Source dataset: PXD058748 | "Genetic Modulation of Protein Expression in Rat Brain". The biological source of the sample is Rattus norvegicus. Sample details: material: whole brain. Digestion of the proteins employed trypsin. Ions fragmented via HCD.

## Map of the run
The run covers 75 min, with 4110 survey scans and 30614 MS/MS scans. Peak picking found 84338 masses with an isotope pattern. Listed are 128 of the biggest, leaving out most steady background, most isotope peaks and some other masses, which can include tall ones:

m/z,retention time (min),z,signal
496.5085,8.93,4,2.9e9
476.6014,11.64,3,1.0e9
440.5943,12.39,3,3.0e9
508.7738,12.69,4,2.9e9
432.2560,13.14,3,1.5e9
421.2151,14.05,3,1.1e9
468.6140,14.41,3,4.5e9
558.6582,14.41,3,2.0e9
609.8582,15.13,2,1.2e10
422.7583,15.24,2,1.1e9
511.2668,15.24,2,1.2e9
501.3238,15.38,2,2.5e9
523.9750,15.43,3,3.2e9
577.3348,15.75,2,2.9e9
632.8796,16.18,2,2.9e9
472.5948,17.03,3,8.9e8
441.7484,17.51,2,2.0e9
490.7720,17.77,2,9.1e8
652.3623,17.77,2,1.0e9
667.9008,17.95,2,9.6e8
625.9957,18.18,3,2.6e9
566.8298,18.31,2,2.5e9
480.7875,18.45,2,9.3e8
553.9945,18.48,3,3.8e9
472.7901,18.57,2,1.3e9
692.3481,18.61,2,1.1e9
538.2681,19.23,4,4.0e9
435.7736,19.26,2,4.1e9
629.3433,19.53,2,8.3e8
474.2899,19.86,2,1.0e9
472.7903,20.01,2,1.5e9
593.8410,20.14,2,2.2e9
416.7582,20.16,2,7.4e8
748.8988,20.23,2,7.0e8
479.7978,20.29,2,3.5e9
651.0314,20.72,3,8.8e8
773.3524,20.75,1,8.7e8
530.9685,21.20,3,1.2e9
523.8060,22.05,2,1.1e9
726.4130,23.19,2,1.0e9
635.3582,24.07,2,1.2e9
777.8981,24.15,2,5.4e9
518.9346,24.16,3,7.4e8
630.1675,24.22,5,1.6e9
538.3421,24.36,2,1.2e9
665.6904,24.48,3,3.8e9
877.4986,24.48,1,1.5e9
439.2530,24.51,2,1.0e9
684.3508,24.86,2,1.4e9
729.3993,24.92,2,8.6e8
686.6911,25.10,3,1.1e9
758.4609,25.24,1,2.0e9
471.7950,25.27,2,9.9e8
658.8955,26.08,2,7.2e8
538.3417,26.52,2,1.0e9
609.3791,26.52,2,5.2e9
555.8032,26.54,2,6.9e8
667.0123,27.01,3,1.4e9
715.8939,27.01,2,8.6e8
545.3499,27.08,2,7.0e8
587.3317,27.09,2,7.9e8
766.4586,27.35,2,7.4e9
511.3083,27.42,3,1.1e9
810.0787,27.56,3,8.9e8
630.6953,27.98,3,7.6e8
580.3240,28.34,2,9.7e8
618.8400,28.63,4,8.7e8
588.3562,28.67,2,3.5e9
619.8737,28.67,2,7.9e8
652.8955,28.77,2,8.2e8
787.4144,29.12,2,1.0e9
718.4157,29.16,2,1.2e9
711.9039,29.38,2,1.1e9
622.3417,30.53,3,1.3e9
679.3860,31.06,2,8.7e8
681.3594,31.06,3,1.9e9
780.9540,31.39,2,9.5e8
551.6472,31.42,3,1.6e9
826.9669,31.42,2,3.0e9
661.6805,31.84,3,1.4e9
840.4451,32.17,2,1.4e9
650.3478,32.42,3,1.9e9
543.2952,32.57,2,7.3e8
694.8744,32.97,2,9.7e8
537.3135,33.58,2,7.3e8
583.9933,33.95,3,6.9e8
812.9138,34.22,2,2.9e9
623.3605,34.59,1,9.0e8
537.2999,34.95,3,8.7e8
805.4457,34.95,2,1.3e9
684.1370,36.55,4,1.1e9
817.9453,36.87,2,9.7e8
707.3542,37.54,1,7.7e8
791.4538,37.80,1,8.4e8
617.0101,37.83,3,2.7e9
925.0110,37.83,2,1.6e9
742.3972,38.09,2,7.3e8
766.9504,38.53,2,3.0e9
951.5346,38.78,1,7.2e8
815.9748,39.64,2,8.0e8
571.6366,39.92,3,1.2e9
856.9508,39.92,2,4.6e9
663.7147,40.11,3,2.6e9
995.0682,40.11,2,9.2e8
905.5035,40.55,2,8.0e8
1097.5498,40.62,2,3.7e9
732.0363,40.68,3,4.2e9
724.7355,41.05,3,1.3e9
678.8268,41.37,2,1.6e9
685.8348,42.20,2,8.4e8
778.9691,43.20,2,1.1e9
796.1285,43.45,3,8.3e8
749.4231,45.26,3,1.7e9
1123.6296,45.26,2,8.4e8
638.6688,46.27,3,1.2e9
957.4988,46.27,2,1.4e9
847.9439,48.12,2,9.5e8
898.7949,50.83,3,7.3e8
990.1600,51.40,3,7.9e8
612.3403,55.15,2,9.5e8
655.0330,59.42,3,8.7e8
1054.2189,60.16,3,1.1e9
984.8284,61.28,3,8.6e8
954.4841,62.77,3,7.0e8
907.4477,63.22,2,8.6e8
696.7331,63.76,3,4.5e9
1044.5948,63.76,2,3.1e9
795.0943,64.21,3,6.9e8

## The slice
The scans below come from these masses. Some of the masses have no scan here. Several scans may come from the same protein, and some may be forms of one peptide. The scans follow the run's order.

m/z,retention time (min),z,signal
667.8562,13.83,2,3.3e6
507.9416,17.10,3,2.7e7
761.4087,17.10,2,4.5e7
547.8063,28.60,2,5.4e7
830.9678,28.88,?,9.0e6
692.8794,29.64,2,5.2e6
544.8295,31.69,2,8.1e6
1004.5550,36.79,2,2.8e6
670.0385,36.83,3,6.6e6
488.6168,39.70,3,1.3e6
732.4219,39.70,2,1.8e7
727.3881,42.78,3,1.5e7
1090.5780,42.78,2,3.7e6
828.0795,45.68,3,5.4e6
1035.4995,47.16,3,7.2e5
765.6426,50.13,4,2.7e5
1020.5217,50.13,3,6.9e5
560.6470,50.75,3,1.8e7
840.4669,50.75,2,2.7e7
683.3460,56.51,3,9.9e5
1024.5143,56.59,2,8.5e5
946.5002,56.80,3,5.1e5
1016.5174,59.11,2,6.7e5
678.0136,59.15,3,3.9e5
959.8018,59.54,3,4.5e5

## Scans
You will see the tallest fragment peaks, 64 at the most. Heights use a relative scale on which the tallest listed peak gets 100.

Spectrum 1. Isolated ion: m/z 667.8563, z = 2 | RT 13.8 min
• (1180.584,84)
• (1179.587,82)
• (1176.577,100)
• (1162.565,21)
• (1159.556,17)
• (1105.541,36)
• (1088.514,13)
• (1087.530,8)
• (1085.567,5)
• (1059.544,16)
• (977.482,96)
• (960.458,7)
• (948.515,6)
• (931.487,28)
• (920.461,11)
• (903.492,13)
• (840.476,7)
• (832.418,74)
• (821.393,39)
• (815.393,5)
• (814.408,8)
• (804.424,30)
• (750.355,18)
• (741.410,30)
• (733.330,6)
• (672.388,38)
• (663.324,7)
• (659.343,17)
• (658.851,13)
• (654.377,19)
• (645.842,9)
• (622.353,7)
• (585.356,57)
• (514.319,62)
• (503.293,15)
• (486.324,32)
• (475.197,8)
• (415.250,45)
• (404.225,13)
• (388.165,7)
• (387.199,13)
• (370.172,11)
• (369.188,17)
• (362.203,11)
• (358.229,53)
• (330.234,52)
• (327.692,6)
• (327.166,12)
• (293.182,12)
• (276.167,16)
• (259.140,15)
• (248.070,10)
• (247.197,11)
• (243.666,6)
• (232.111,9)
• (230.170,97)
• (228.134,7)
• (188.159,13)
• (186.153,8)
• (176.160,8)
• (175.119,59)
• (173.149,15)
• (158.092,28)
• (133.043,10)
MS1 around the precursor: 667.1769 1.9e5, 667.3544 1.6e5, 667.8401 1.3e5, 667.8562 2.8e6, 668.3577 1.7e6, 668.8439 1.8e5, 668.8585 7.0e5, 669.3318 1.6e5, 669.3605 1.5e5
Putative peptide: [TMT6plex]-QGVASC[Carbamidomethyl]VQTR
How sure: almost certain
Annotated peaks: 230.170 is whole tag | 977.482 is y9 | 832.418 is b6 | 514.319 is b3 | 175.119 is y1 | 585.356 is b4 | 358.229 is b1 | 330.234 is a1 | 415.250 is b2 | 821.393 is y7 | 672.388 is b5 | 486.324 is a3 | 804.424 is a6 | 158.092 is y1-NH3 | 931.487 is b7 | 654.377 is b5-H2O | 750.355 is y6 | 659.343 is precursor-NH3^2+ | 1059.544 is b8 | 276.167 is y2 | 259.140 is y2-NH3 | 503.293 is y4 | 658.851 is precursor-H2O^2+ | 404.225 is y3 | 903.492 is a7 | 387.199 is y3-NH3 | 920.461 is y8 | 248.070 is int(SC[Carbamidomethyl]) | 133.043 is imm. C(cam) | 475.197 is int(SC[Carbamidomethyl]VQ) | 814.408 is b6-H2O | 388.165 is int(C[Carbamidomethyl]VQ) | 663.324 is y5 | 228.134 is int(VQ) | 960.458 is y9-NH3 | 733.330 is y6-NH3 | 815.393 is b6-NH3

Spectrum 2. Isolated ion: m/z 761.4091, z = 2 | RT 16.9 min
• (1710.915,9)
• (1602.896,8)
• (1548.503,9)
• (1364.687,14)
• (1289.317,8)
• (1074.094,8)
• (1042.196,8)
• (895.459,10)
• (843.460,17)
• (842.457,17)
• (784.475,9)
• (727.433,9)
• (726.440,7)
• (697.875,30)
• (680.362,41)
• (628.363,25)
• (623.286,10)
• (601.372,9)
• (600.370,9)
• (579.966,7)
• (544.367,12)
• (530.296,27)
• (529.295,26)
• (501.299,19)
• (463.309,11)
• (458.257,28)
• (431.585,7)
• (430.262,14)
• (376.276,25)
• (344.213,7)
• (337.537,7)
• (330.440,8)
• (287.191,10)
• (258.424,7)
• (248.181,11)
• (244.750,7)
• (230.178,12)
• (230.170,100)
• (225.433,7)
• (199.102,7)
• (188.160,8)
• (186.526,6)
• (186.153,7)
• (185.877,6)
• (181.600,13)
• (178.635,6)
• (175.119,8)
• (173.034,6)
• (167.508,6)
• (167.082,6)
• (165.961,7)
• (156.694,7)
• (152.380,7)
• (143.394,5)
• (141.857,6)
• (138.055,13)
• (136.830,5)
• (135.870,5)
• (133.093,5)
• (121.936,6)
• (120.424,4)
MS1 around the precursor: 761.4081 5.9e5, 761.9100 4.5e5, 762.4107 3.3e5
Putative peptide: [TMT6plex]-GGNAVVDGC[Carbamidomethyl]SK[TMT6plex]
How sure: almost certain
Annotated peaks: 230.170 is whole tag | 680.362 is y4 | 458.257 is b3 | 529.295 is b4 | 628.363 is b5 | 376.276 is y1 | 501.299 is a4 | 842.457 is b7 | 843.460 is b7 M+1 | 430.262 is a3 | 463.309 is y2 | 287.191 is b1 | 727.433 is b6 | 600.370 is a5 | 344.213 is b2

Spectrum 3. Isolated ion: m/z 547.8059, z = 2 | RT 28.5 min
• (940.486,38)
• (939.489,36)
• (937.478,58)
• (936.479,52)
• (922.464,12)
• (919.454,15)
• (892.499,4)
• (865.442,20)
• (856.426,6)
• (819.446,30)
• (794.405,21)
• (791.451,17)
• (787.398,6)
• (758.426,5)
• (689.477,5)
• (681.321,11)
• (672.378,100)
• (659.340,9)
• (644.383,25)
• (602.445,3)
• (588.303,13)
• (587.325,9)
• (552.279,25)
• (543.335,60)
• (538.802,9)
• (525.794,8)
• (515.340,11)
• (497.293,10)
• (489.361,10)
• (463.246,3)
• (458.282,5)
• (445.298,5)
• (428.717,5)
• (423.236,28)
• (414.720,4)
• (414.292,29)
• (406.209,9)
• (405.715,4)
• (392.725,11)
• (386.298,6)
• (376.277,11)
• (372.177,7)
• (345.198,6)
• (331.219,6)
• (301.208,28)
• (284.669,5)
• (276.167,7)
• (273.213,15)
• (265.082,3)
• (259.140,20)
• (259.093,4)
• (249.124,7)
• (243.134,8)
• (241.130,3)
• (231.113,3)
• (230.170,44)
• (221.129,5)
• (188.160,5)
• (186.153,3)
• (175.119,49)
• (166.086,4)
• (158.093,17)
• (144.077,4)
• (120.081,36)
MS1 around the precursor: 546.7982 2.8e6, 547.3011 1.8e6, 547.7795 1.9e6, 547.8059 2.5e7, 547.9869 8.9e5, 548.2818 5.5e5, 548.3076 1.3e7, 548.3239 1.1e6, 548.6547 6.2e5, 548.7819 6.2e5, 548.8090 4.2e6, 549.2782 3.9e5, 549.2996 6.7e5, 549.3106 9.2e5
Putative peptide: [TMT6plex]-ALEEFTR
How sure: almost certain
Annotated peaks: 672.378 is b4 | 543.335 is b3 | 175.119 is y1 | 230.170 is whole tag | 120.081 is imm. F | 819.446 is b5 | 414.292 is b2 | 301.208 is b1 | 423.236 is y3 | 552.279 is y4 | 644.383 is a4 | 794.405 is y6 | 259.140 is y2-NH3 | 791.451 is a5 | 158.093 is y1-NH3 | 273.213 is a1 | 515.340 is a3 | 681.321 is y5 | 406.209 is y3-NH3 | 538.802 is precursor-H2O^2+ | 243.134 is int(LE) | 372.177 is int(LEE) | 249.124 is int(FT) | 276.167 is y2 | 386.298 is a2 | 221.129 is int(FT-CO) | 259.093 is int(EE) | 231.113 is int(FT-H2O)

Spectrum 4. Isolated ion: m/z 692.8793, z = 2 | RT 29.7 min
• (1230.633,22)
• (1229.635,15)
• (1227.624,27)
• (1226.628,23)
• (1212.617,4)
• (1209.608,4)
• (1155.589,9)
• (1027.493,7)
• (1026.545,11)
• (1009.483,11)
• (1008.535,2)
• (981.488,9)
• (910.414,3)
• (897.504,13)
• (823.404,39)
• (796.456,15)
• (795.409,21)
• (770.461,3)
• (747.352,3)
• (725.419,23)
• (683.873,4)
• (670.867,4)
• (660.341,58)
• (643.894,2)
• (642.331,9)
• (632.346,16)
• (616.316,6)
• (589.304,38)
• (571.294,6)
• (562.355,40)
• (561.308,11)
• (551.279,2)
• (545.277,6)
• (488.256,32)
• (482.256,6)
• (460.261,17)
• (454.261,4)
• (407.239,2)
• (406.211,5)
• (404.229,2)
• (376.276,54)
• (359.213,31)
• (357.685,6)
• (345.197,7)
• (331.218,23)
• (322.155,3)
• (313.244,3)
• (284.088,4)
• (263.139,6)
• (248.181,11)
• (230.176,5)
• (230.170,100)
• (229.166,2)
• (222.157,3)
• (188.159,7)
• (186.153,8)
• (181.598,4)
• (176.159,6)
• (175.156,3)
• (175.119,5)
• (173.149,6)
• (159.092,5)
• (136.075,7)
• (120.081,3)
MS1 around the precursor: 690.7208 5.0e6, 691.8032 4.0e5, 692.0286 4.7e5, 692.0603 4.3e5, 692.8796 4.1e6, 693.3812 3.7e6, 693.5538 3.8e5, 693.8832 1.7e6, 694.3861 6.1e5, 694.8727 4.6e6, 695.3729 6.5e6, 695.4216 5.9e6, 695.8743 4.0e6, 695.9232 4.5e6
Putative peptide: [TMT6plex]-EETAYWK[TMT6plex]
How sure: almost certain
Annotated peaks: 230.170 is whole tag | 660.341 is b4 | 376.276 is y1 | 562.355 is y2 | 823.404 is b5 | 589.304 is b3 | 488.256 is b2 | 359.213 is b1 | 331.218 is a1 | 725.419 is y3 | 795.409 is a5 | 460.261 is a2 | 632.346 is a4 | 796.456 is y4 | 897.504 is y5 | 561.308 is a3 | 1009.483 is b6 | 1026.545 is y6 | 981.488 is a6 | 642.331 is b4-H2O | 136.075 is imm. Y | 571.294 is b3-H2O | 159.092 is imm. W | 683.873 is precursor-H2O^2+ | 1008.535 is y6-H2O

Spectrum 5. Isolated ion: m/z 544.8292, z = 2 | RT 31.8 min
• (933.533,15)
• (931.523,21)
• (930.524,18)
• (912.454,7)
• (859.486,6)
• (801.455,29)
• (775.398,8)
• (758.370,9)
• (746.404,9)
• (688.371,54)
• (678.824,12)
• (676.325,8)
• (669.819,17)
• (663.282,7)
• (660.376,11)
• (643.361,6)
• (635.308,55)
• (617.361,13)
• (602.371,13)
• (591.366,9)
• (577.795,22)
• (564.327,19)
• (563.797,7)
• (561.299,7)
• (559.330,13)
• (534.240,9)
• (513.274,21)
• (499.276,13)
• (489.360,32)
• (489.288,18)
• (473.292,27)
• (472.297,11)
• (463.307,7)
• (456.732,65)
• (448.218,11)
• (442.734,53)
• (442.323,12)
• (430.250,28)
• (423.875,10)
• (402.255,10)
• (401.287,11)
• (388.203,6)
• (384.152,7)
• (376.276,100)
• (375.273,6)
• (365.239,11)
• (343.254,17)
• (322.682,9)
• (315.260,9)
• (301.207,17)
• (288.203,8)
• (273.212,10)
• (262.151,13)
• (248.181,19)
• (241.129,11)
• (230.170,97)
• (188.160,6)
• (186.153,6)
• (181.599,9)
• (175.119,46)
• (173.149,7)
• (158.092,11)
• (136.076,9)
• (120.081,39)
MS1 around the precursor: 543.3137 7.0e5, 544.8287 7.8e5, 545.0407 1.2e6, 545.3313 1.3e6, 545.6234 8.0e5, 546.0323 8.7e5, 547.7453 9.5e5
Putative peptide: [TMT6plex]-LESELLR
How sure: highly likely
Could also be: [TMT6plex]-LESELIR, less likely
The sequence fits with Ile and with Leu.
Annotated peaks (top candidate): 230.170 is whole tag | 688.371 is b4 | 175.119 is y1 | 801.455 is b5 | 343.254 is b1 | 559.330 is b3 | 617.361 is y5 | 472.297 is b2 | 401.287 is y3 | 660.376 is a4 | 158.092 is y1-NH3 | 746.404 is y6 | 315.260 is a1 | 288.203 is y2

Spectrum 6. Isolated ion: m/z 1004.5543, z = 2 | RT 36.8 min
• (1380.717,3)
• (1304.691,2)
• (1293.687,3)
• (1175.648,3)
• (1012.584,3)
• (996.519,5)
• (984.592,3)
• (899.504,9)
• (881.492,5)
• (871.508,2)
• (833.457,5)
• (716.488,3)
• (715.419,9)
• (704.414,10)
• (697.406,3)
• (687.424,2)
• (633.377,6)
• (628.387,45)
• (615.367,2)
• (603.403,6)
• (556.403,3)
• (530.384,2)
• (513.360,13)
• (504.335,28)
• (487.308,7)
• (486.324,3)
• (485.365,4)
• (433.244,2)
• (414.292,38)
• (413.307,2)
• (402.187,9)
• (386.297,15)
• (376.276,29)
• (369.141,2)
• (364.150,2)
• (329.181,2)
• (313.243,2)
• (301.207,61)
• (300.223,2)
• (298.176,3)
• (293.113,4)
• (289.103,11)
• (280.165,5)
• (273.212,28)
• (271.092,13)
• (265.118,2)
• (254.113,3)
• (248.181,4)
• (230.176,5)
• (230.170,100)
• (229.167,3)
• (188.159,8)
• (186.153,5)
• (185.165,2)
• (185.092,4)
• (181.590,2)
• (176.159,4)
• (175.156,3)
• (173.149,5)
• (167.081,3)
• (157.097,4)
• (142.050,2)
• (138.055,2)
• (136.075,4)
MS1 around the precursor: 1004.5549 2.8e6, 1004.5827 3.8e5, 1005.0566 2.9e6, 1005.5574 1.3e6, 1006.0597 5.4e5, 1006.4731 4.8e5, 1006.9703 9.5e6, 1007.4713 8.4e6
Putative peptide: [TMT6plex]-AIVDSPSIYEAEQK[TMT6plex]
How sure: almost certain
Annotated peaks: 230.170 is whole tag | 301.207 is b1 | 628.387 is b4 | 414.292 is b2 | 376.276 is y1 | 273.212 is a1 | 504.335 is y2 | 386.297 is a2 | 513.360 is b3 | 704.414 is y4 | 715.419 is b5 | 899.504 is b7 | 487.308 is y2-NH3 | 633.377 is y3 | 996.519 is y6 | 833.457 is y5 | 881.492 is b7-H2O | 280.165 is int(PSI-H2O) | 185.092 is int(SP) | 136.075 is imm. Y | 293.113 is int(YE) | 485.365 is a3 | 157.097 is int(SP-CO) | 697.406 is b5-H2O | 1293.687 is y9 | 984.592 is a8 | 1012.584 is b8 | 298.176 is int(PSI) | 1380.717 is y10 | 167.081 is int(SP-H2O) | 1175.648 is b9 | 486.324 is y2-H2O | 871.508 is a7 | 1304.691 is b10 | 615.367 is y3-H2O | 687.424 is a5 | 265.118 is int(YE-CO) | 364.150 is int(YEA)

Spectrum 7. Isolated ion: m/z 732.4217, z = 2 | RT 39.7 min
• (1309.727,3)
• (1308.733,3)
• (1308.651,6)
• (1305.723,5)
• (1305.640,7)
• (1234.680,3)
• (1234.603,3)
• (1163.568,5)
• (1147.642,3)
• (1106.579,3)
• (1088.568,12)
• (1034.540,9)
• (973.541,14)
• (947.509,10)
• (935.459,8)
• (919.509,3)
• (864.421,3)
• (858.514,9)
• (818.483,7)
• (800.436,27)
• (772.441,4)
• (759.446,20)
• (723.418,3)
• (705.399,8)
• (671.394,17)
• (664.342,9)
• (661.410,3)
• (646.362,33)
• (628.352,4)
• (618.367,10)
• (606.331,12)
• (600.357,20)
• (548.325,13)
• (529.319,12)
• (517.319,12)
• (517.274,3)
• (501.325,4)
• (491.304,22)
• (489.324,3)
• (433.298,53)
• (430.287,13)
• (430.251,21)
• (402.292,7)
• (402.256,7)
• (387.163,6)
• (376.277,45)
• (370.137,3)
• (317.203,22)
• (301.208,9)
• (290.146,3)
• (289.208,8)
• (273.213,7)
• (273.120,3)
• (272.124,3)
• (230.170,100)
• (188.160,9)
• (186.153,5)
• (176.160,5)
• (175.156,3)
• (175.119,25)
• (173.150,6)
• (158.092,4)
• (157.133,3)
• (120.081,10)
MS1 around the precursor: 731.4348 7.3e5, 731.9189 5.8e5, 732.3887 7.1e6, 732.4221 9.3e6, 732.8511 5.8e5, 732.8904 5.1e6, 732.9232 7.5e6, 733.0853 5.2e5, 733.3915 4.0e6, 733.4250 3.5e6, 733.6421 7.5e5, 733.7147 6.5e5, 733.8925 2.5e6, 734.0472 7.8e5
Putative peptide: [TMT6plex]-SLSELVDDK[TMT6plex]
How sure: almost certain
Annotated peaks: 230.170 is whole tag | 376.277 is y1 | 646.362 is b4 | 491.304 is y2 | 317.203 is b1 | 759.446 is b5 | 973.541 is b7 | 430.287 is b2 | 1088.568 is b8 | 606.331 is y3 | 517.319 is b3 | 618.367 is a4 | 858.514 is b6 | 705.399 is y4 | 289.208 is a1 | 402.292 is a2 | 818.483 is y5 | 628.352 is b4-H2O | 489.324 is a3 | 1147.642 is y8 | 723.418 is precursor-H2O^2+
Probably co-isolated: [TMT6plex]-AEVAAEFLNDR, charge 2, m/z 732.39; its peaks: 175.119 is y1 | 290.146 is y2 | 430.251 is b2 | 517.274 is y4 | 529.319 is b3 | 600.357 is b4 | 664.342 is y5 | 671.394 is b5 | 800.436 is b6 | 864.421 is y7 | 935.459 is y8 | 947.509 is b7 | 1163.568 is y10

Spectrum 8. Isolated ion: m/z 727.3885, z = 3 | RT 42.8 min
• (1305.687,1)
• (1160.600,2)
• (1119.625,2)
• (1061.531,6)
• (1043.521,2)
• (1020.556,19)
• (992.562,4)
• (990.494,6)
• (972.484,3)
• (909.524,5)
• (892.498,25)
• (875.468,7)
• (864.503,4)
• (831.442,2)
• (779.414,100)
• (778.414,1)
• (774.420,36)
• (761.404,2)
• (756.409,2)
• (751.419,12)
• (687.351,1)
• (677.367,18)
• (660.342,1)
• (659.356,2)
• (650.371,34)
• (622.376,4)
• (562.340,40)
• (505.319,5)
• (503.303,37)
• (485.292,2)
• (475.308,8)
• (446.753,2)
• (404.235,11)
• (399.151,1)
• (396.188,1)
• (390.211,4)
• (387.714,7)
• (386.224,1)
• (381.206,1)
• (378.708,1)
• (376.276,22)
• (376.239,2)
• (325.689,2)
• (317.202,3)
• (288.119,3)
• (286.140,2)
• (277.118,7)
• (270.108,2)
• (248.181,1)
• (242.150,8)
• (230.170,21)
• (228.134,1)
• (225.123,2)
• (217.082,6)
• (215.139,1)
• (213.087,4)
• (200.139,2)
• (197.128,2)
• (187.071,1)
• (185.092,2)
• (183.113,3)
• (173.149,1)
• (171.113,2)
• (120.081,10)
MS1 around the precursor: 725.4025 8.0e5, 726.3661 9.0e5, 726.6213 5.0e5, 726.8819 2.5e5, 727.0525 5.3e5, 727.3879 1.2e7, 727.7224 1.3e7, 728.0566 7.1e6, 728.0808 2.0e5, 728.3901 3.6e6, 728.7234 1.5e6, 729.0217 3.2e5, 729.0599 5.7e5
Putative peptide: [TMT6plex]-SSVFELQVADTPDGEK[TMT6plex]
How sure: almost certain
Annotated peaks: 779.414 is b5 | 562.340 is y3 | 503.303 is b3 | 774.420 is y5 | 650.371 is b4 | 892.498 is b6 | 376.276 is y1 | 230.170 is whole tag | 1020.556 is b7 | 677.367 is y4 | 751.419 is a5 | 404.235 is b2 | 120.081 is imm. F | 475.308 is a3 | 242.150 is int(LQ) | 387.714 is y5^2+ | 277.118 is int(FE) | 875.468 is y6 | 990.494 is y7 | 1061.531 is y8 | 217.082 is int(DT) | 505.319 is y2 | 622.376 is a4 | 864.503 is a6 | 992.562 is a7 | 213.087 is int(PD) | 972.484 is y7-H2O | 317.202 is b1 | 288.119 is int(ADT) | 270.108 is int(PDG) | 200.139 is int(QV-CO) | 1119.625 is b8 | 185.092 is int(PD-CO) | 171.113 is int(VA) | 485.292 is b3-H2O | 1043.521 is y8-H2O | 1160.600 is y9 | 659.356 is y4-H2O | 756.409 is y5-H2O | 376.239 is a2 | 286.140 is int(VAD) | 761.404 is b5-H2O | 1305.687 is b10 | 378.708 is y5-H2O^2+ | 228.134 is int(QV) | 187.071 is int(AD) | 660.342 is y4-NH3 | 386.224 is b2-H2O | 399.151 is int(PDGE)

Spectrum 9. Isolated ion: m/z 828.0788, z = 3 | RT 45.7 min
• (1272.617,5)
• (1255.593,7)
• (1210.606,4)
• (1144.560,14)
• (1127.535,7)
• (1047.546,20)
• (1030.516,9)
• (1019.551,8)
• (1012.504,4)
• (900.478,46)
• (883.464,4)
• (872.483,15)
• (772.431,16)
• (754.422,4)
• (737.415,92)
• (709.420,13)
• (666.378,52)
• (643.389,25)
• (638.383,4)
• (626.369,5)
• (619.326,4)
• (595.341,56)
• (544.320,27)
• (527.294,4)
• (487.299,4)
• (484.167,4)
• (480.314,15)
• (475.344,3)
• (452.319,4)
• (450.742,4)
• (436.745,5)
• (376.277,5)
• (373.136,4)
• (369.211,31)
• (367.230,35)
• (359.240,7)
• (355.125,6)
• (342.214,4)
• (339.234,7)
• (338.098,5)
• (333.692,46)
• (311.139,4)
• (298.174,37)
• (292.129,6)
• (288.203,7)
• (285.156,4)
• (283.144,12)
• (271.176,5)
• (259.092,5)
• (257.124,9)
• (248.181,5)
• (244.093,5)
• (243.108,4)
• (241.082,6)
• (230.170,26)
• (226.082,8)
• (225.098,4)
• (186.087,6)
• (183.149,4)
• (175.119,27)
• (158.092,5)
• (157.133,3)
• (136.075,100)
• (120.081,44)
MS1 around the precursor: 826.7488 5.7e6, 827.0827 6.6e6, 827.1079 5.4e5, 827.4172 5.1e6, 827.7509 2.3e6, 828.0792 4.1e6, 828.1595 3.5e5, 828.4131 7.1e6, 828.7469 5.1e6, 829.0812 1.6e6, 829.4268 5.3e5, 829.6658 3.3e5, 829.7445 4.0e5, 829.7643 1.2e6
Putative peptide: [TMT6plex]-HIDAAYFYQNEEEVGQALR
How sure: almost certain
Annotated peaks: 136.075 is imm. Y | 737.415 is b5 | 595.341 is b3 | 666.378 is b4 | 900.478 is b6 | 333.692 is b4^2+ | 120.081 is imm. F | 298.174 is b3^2+ | 367.230 is b1 | 369.211 is b5^2+ | 175.119 is y1 | 544.320 is y5 | 230.170 is whole tag | 643.389 is y6 | 1047.546 is b7 | 772.431 is y7 | 872.483 is a6 | 480.314 is b2 | 1144.560 is y10 | 709.420 is a5 | 283.144 is int(YF-CO) | 257.124 is int(GQA) | 1030.516 is y9 | 226.082 is int(NE-H2O) | 1019.551 is a7 | 339.234 is a1 | 359.240 is y3 | 1255.593 is y11-NH3 | 1127.535 is y10-NH3 | 288.203 is y2 | 292.129 is int(YQ) | 241.082 is int(EE-H2O) | 186.087 is int(GQ) | 355.125 is int(NEE-H2O) | 271.176 is y2-NH3 | 244.093 is int(NE) | 259.092 is int(EE) | 158.092 is y1-NH3 | 1272.617 is y11 | 342.214 is y3-NH3 | 1210.606 is b8 | 450.742 is b6^2+ | 1012.504 is y9-H2O | 638.383 is a4 | 243.108 is int(QN) | 754.422 is y7-H2O | 883.464 is y8-H2O | 285.156 is int(VGQ) | 527.294 is y5-NH3 | 487.299 is y4 | 452.319 is a2 | 311.139 is int(YF) | 373.136 is int(NEE)

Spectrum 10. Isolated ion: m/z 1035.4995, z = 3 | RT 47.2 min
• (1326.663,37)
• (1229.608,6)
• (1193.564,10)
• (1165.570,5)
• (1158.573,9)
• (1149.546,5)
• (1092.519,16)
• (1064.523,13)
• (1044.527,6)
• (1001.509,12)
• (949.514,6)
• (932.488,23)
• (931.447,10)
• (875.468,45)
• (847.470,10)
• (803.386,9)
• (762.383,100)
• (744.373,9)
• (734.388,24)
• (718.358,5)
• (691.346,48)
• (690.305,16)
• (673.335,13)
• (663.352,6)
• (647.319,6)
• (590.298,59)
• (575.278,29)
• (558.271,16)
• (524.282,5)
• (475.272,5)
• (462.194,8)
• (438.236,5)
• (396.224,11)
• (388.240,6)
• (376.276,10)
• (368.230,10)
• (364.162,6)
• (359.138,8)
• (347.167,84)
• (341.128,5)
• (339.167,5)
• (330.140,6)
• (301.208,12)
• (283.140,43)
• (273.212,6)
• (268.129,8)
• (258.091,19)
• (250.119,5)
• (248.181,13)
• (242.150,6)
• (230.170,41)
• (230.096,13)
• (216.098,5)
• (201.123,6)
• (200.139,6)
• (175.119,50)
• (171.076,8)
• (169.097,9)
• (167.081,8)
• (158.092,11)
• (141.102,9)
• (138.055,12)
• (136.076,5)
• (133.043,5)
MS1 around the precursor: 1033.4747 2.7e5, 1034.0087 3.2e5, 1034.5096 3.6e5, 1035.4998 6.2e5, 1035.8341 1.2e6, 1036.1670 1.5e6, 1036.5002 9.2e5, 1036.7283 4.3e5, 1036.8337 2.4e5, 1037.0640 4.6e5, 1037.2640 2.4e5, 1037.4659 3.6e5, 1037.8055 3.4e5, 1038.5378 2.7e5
Putative peptide: [TMT6plex]-ASSDTAIGC[Carbamidomethyl]TPC[Carbamidomethyl]TGGLPANIQLDIDGDR
How sure: almost certain
Annotated peaks: 762.383 is b6 | 347.167 is y3 | 590.298 is b4 | 175.119 is y1 | 691.346 is b5 | 875.468 is b7 | 283.140 is int(PAN) | 230.170 is whole tag | 1326.663 is y12 | 575.278 is y5 | 734.388 is a6 | 932.488 is b8 | 258.091 is int(PC[Carbamidomethyl]) | 1092.519 is b9 | 690.305 is y6 | 1064.523 is a9 | 673.335 is b5-H2O | 230.096 is int(PC[Carbamidomethyl]-CO) | 301.208 is b1 | 396.224 is int(LPAN) | 158.092 is y1-NH3 | 931.447 is y8 | 847.470 is a7 | 1193.564 is b10 | 169.097 is int(PA) | 803.386 is y7 | 744.373 is b6-H2O | 141.102 is int(PA-CO) | 1158.573 is y10 | 462.194 is y4 | 359.138 is int(C[Carbamidomethyl]TP) | 1044.527 is y9 | 330.140 is y3-NH3 | 388.240 is b2 | 1229.608 is y11 | 273.212 is a1 | 242.150 is int(IQ) | 663.352 is a5 | 216.098 is int(TGG) | 133.043 is imm. C(cam) | 475.272 is b3 | 524.282 is int(PANIQ) | 1165.570 is a10 | 341.128 is int(C[Carbamidomethyl]TP-H2O)

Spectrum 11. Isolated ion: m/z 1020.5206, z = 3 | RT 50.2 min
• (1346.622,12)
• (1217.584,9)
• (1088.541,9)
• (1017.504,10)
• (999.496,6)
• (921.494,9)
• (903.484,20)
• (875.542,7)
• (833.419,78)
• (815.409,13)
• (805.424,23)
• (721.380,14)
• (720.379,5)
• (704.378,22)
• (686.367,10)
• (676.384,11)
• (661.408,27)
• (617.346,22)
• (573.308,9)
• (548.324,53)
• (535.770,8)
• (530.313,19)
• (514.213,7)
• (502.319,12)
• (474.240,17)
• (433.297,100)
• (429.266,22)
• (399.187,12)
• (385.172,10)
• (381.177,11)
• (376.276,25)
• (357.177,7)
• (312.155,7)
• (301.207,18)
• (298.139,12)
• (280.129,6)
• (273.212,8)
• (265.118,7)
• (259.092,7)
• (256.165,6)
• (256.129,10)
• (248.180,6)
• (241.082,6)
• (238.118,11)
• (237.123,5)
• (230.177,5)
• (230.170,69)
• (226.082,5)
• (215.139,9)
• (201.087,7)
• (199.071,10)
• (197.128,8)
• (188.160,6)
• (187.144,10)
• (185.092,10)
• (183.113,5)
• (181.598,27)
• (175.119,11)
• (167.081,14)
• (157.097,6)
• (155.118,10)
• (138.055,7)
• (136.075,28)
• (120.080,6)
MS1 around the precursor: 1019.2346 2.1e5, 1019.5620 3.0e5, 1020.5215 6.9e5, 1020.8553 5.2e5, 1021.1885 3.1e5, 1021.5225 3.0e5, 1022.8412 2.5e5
Putative peptide: [TMT6plex]-AQTSSEPSAEEYTLM[Oxidation]SIDTIINGK[TMT6plex]
How sure: almost certain
Annotated peaks: 433.297 is y2 | 833.419 is b6 | 230.170 is whole tag | 136.075 is imm. Y | 376.276 is y1 | 805.424 is a6 | 429.266 is b2 | 704.378 is b5 | 617.346 is b4 | 530.313 is b3 | 301.207 is b1 | 167.081 is int(PS-H2O) | 815.409 is b6-H2O | 502.319 is a3 | 1346.622 is b11 | 676.384 is a5 | 238.118 is int(PSA-H2O) | 385.172 is int(EPSA) | 256.129 is int(PSA) | 1017.504 is b8 | 686.367 is b5-H2O | 187.144 is int(TL-CO) | 185.092 is int(PS) | 1217.584 is b10 | 1088.541 is b9 | 215.139 is int(TL) | 273.212 is a1 | 197.128 is int(TL-H2O) | 514.213 is int(PSAEE) | 259.092 is int(EE) | 201.087 is int(AE) | 265.118 is int(YT) | 999.496 is b8-H2O | 157.097 is int(PS-CO) | 241.082 is int(EE-H2O) | 237.123 is int(YT-CO)

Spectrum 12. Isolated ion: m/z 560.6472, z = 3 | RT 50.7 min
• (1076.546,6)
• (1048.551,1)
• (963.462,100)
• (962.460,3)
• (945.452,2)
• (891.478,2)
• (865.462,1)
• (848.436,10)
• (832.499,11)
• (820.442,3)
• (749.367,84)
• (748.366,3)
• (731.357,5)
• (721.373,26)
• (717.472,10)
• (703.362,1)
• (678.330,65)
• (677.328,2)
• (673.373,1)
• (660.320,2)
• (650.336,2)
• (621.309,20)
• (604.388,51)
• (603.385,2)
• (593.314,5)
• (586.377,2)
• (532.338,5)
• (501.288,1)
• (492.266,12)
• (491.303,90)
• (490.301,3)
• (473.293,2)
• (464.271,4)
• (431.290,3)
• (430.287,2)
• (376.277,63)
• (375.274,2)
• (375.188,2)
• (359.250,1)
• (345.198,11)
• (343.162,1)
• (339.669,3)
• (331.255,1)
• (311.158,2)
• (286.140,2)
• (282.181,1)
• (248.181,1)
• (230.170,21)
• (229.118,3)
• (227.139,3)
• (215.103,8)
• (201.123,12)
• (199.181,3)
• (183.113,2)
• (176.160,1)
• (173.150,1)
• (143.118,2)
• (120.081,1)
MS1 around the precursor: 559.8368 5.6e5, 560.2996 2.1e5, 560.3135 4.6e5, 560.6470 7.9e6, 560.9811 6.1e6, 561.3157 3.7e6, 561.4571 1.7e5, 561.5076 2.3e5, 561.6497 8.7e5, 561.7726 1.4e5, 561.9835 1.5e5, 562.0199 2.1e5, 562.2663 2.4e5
Putative peptide: [TMT6plex]-DFEGAVDLLDK[TMT6plex]
How sure: almost certain
Annotated peaks: 963.462 is b7 | 491.303 is y2 | 749.367 is b5 | 678.330 is b4 | 376.277 is y1 | 604.388 is y3 | 721.373 is a5 | 230.170 is whole tag | 621.309 is b3 | 492.266 is b2 | 201.123 is int(DL-CO) | 832.499 is y5 | 345.198 is b1 | 717.472 is y4 | 848.436 is b6 | 215.103 is int(VD) | 1076.546 is b8 | 731.357 is b5-H2O | 593.314 is a3 | 464.271 is a2 | 820.442 is a6 | 229.118 is int(DL) | 473.293 is y2-H2O | 945.452 is b7-H2O | 650.336 is a4 | 586.377 is y3-H2O | 286.140 is int(AVD) | 660.320 is b4-H2O | 359.250 is y1-NH3 | 343.162 is int(GAVD) | 1048.551 is a8 | 120.081 is imm. F

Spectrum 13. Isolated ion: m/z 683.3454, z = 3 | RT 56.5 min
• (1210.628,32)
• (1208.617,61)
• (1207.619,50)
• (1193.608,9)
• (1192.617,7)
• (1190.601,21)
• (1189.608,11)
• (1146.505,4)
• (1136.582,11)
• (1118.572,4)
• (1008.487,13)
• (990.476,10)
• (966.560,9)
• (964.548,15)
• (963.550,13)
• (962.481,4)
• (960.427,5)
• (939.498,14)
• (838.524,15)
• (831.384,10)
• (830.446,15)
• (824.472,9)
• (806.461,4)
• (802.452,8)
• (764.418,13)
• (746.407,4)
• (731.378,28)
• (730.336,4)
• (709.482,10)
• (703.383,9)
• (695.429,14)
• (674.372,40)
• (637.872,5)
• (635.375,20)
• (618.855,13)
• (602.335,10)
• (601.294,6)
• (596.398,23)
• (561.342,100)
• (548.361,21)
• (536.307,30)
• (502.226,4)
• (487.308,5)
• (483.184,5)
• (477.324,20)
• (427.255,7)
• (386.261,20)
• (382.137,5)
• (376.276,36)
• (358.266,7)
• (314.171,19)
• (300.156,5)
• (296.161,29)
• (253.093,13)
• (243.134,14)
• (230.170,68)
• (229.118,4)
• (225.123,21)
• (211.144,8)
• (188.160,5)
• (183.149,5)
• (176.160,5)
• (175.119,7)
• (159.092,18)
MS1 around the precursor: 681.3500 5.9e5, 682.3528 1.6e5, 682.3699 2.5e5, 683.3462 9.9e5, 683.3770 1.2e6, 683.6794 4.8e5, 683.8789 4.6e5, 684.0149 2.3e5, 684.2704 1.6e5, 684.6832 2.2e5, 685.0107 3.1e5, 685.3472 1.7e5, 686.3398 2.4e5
Putative peptide: [TMT6plex]-GVPLLEWETEVEM[Oxidation]DR
How sure: highly likely
Annotated peaks: 230.170 is whole tag | 596.398 is b4 | 386.261 is b2 | 159.092 is imm. W | 838.524 is b6 | 831.384 is y7-CH4SO | 709.482 is b5 | 175.119 is y1 | 358.266 is a2 | 601.294 is y5-CH4SO | 960.427 is y8-CH4SO | 502.226 is y4-CH4SO | 730.336 is y6-CH4SO | 1146.505 is y9-CH4SO

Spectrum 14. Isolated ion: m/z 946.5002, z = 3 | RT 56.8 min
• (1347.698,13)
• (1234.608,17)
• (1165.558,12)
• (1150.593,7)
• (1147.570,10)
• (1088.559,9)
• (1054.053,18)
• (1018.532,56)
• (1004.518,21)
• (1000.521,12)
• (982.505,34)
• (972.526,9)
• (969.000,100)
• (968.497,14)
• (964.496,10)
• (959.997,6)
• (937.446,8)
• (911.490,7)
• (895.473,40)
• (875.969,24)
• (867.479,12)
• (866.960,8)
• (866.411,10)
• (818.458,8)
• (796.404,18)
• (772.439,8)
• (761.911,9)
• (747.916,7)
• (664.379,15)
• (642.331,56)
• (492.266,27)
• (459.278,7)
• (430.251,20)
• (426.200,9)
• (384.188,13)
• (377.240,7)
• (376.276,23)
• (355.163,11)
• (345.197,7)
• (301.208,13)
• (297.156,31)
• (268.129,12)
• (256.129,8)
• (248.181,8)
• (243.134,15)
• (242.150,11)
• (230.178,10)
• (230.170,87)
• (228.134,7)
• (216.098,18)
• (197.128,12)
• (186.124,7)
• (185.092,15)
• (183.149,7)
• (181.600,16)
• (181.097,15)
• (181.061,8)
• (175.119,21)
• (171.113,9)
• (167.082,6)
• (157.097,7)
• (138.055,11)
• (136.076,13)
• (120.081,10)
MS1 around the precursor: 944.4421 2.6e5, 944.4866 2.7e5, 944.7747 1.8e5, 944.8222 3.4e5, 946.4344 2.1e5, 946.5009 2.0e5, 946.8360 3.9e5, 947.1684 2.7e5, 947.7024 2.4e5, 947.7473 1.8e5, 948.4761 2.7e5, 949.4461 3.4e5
Putative peptide: [TMT6plex]-AEPDPGVSPAQVLLSEPQEAAALYR
How sure: almost certain
Annotated peaks: 230.170 is whole tag | 642.331 is b4 | 1018.532 is y9 | 895.473 is b7 | 982.505 is b8 | 297.156 is int(PAQ) | 175.119 is y1 | 430.251 is b2 | 796.404 is b6 | 1234.608 is y11 | 664.379 is y6 | 384.188 is int(SPAQ) | 301.208 is b1 | 1347.698 is y12 | 136.076 is imm. Y | 867.479 is a7 | 1000.521 is y9-H2O | 355.163 is int(EPQ) | 964.496 is b8-H2O | 1147.570 is y10 | 426.200 is int(PQEA) | 256.129 is int(SPA) | 1150.593 is b10

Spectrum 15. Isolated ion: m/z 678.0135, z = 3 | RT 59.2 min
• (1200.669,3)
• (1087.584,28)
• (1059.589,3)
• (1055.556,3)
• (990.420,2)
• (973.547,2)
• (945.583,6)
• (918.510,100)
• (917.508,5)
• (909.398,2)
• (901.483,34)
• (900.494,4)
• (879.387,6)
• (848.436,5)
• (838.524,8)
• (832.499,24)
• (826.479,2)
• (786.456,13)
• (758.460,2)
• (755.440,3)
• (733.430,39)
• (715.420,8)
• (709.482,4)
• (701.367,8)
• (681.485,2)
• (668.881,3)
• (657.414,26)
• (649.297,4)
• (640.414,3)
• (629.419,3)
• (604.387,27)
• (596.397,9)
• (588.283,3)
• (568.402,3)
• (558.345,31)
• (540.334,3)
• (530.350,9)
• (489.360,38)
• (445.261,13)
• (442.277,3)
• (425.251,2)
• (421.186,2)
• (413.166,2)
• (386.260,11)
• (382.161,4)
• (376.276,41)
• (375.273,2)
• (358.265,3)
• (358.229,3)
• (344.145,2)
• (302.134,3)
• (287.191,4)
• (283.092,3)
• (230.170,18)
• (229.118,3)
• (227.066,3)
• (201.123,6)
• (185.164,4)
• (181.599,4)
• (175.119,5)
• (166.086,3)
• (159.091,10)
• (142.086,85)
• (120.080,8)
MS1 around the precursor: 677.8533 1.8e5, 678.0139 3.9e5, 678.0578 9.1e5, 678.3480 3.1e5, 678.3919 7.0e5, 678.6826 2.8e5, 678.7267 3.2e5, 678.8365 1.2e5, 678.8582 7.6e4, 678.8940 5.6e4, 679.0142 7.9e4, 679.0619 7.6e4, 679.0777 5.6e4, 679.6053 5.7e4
Relative to scan 13, the neutral mass is about 16.00 Da lighter. Shared peaks include scan 13's b2, b4, b5, b6 and y1.
Putative peptide: [TMT6plex]-GVPLLEWETEVEMDR
How sure: highly likely
Annotated peaks: 230.170 is whole tag | 386.260 is b2 | 159.091 is imm. W | 596.397 is b4 | 838.524 is b6 | 879.387 is y7 | 175.119 is y1 | 709.482 is b5 | 287.191 is b1 | 649.297 is y5 | 568.402 is a4 | 358.265 is a2 | 990.420 is y8-H2O | 421.186 is y3 | 681.485 is a5

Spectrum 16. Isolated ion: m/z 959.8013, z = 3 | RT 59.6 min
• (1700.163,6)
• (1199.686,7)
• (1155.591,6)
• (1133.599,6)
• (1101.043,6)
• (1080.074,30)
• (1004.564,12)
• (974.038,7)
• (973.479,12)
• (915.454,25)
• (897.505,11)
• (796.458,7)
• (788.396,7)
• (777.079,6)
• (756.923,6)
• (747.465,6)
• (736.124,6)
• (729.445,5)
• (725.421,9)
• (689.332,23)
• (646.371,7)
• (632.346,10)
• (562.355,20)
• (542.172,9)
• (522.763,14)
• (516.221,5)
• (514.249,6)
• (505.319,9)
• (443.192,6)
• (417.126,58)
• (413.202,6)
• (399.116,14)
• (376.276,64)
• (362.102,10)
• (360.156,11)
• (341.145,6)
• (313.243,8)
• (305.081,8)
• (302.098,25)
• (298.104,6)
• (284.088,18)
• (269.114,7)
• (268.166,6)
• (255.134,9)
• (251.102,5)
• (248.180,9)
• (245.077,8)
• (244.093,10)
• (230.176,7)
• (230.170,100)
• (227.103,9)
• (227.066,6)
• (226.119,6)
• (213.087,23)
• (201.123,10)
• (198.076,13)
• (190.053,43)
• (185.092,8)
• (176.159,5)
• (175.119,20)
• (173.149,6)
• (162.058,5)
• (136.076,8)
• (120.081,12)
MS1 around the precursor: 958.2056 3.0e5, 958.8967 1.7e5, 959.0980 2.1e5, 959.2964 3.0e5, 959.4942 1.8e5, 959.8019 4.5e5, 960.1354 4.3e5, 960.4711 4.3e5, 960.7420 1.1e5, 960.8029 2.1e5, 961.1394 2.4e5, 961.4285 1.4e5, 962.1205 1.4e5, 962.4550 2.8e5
Relative to scan 4, the neutral mass is about 1492.64 Da heavier. The peaks in common include that scan's y1, y2, y3, y4 and y5.
Putative peptide: [Acetyl]-M[Oxidation]DGEDIPDFSSLK[TMT6plex]EETAYWK[TMT6plex]
How sure: almost certain
Annotated peaks: 230.170 is whole tag | 376.276 is y1 | 417.126 is int(DGED) | 190.053 is b1 | 1080.074 is y14^2+ | 302.098 is int(DGE) | 562.355 is y2 | 284.088 is int(DGE-H2O) | 120.081 is imm. F | 897.505 is y5 | 360.156 is int(PDF) | 362.102 is b3 | 542.172 is b5-CH4SO | 725.421 is y3 | 136.076 is imm. Y | 305.081 is b2 | 974.038 is y12^2+ | 796.458 is y4 | 1155.591 is y7 | 298.104 is b3-CH4SO | 756.923 is y8^2+ | 162.058 is a1

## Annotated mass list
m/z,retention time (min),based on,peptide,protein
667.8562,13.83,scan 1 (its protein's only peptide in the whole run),[TMT6plex]-QGVASC[Carbamidomethyl]VQTR,Pdp2 (rests on one peptide)
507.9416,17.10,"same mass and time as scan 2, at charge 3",[TMT6plex]-GGNAVVDGC[Carbamidomethyl]SK[TMT6plex],Gclc
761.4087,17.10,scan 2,[TMT6plex]-GGNAVVDGC[Carbamidomethyl]SK[TMT6plex],Gclc
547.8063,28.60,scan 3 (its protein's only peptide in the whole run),[TMT6plex]-ALEEFTR,Dhrs7b (rests on one peptide)
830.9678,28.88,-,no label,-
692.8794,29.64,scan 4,[TMT6plex]-EETAYWK[TMT6plex],Ndel1
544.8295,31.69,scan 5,[TMT6plex]-LESELLR,Psd2
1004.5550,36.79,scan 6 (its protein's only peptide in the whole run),[TMT6plex]-AIVDSPSIYEAEQK[TMT6plex],Adgrl2 (rests on one peptide)
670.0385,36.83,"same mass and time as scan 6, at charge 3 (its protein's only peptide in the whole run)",[TMT6plex]-AIVDSPSIYEAEQK[TMT6plex],Adgrl2 (rests on one peptide)
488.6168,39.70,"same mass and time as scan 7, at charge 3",[TMT6plex]-SLSELVDDK[TMT6plex],Psd2
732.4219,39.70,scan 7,[TMT6plex]-SLSELVDDK[TMT6plex],Psd2
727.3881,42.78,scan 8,[TMT6plex]-SSVFELQVADTPDGEK[TMT6plex],Pcdh7
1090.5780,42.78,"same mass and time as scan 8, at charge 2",[TMT6plex]-SSVFELQVADTPDGEK[TMT6plex],Pcdh7
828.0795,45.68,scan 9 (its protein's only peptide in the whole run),[TMT6plex]-HIDAAYFYQNEEEVGQALR,Akr1c15 (rests on one peptide)
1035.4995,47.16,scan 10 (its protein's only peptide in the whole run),[TMT6plex]-ASSDTAIGC[Carbamidomethyl]TPC[Carbamidomethyl]TGGLPANIQLDIDGDR,Rasa3 (rests on one peptide)
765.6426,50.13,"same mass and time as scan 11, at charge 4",[TMT6plex]-AQTSSEPSAEEYTLM[Oxidation]SIDTIINGK[TMT6plex],Gclc
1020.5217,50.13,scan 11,[TMT6plex]-AQTSSEPSAEEYTLM[Oxidation]SIDTIINGK[TMT6plex],Gclc
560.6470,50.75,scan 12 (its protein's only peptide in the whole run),[TMT6plex]-DFEGAVDLLDK[TMT6plex],Exoc8 (rests on one peptide)
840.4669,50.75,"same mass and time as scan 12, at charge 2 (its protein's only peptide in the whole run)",[TMT6plex]-DFEGAVDLLDK[TMT6plex],Exoc8 (rests on one peptide)
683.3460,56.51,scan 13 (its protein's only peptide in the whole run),[TMT6plex]-GVPLLEWETEVEM[Oxidation]DR,Clcn6 (rests on one peptide)
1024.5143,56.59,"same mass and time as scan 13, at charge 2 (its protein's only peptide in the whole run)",[TMT6plex]-GVPLLEWETEVEM[Oxidation]DR,Clcn6 (rests on one peptide)
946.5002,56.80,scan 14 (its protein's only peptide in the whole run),[TMT6plex]-AEPDPGVSPAQVLLSEPQEAAALYR,Apeh (rests on one peptide)
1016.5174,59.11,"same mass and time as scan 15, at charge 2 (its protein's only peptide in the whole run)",[TMT6plex]-GVPLLEWETEVEMDR,Clcn6 (rests on one peptide)
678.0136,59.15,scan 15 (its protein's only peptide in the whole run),[TMT6plex]-GVPLLEWETEVEMDR,Clcn6 (rests on one peptide)
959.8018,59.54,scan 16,[Acetyl]-M[Oxidation]DGEDIPDFSSLK[TMT6plex]EETAYWK[TMT6plex],Ndel1

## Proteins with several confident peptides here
- Scans 2 and 11: 2 peptides of Glutamate--cysteine ligase catalytic subunit (Gclc, P19468). These scans cover residues 493-527 of its 637 residues.
- Scans 4 and 16: 2 peptides of Nuclear distribution protein nudE-like 1 (Ndel1, Q78PB6). These scans cover residues 1-20 of its 345 residues.
- Scans 5 and 7: 2 peptides of Pleckstrin and Sec7 domain containing 2 (Psd2, A0ABK0L6K1). These scans cover residues 206-212 and 536-544 of its 833 residues.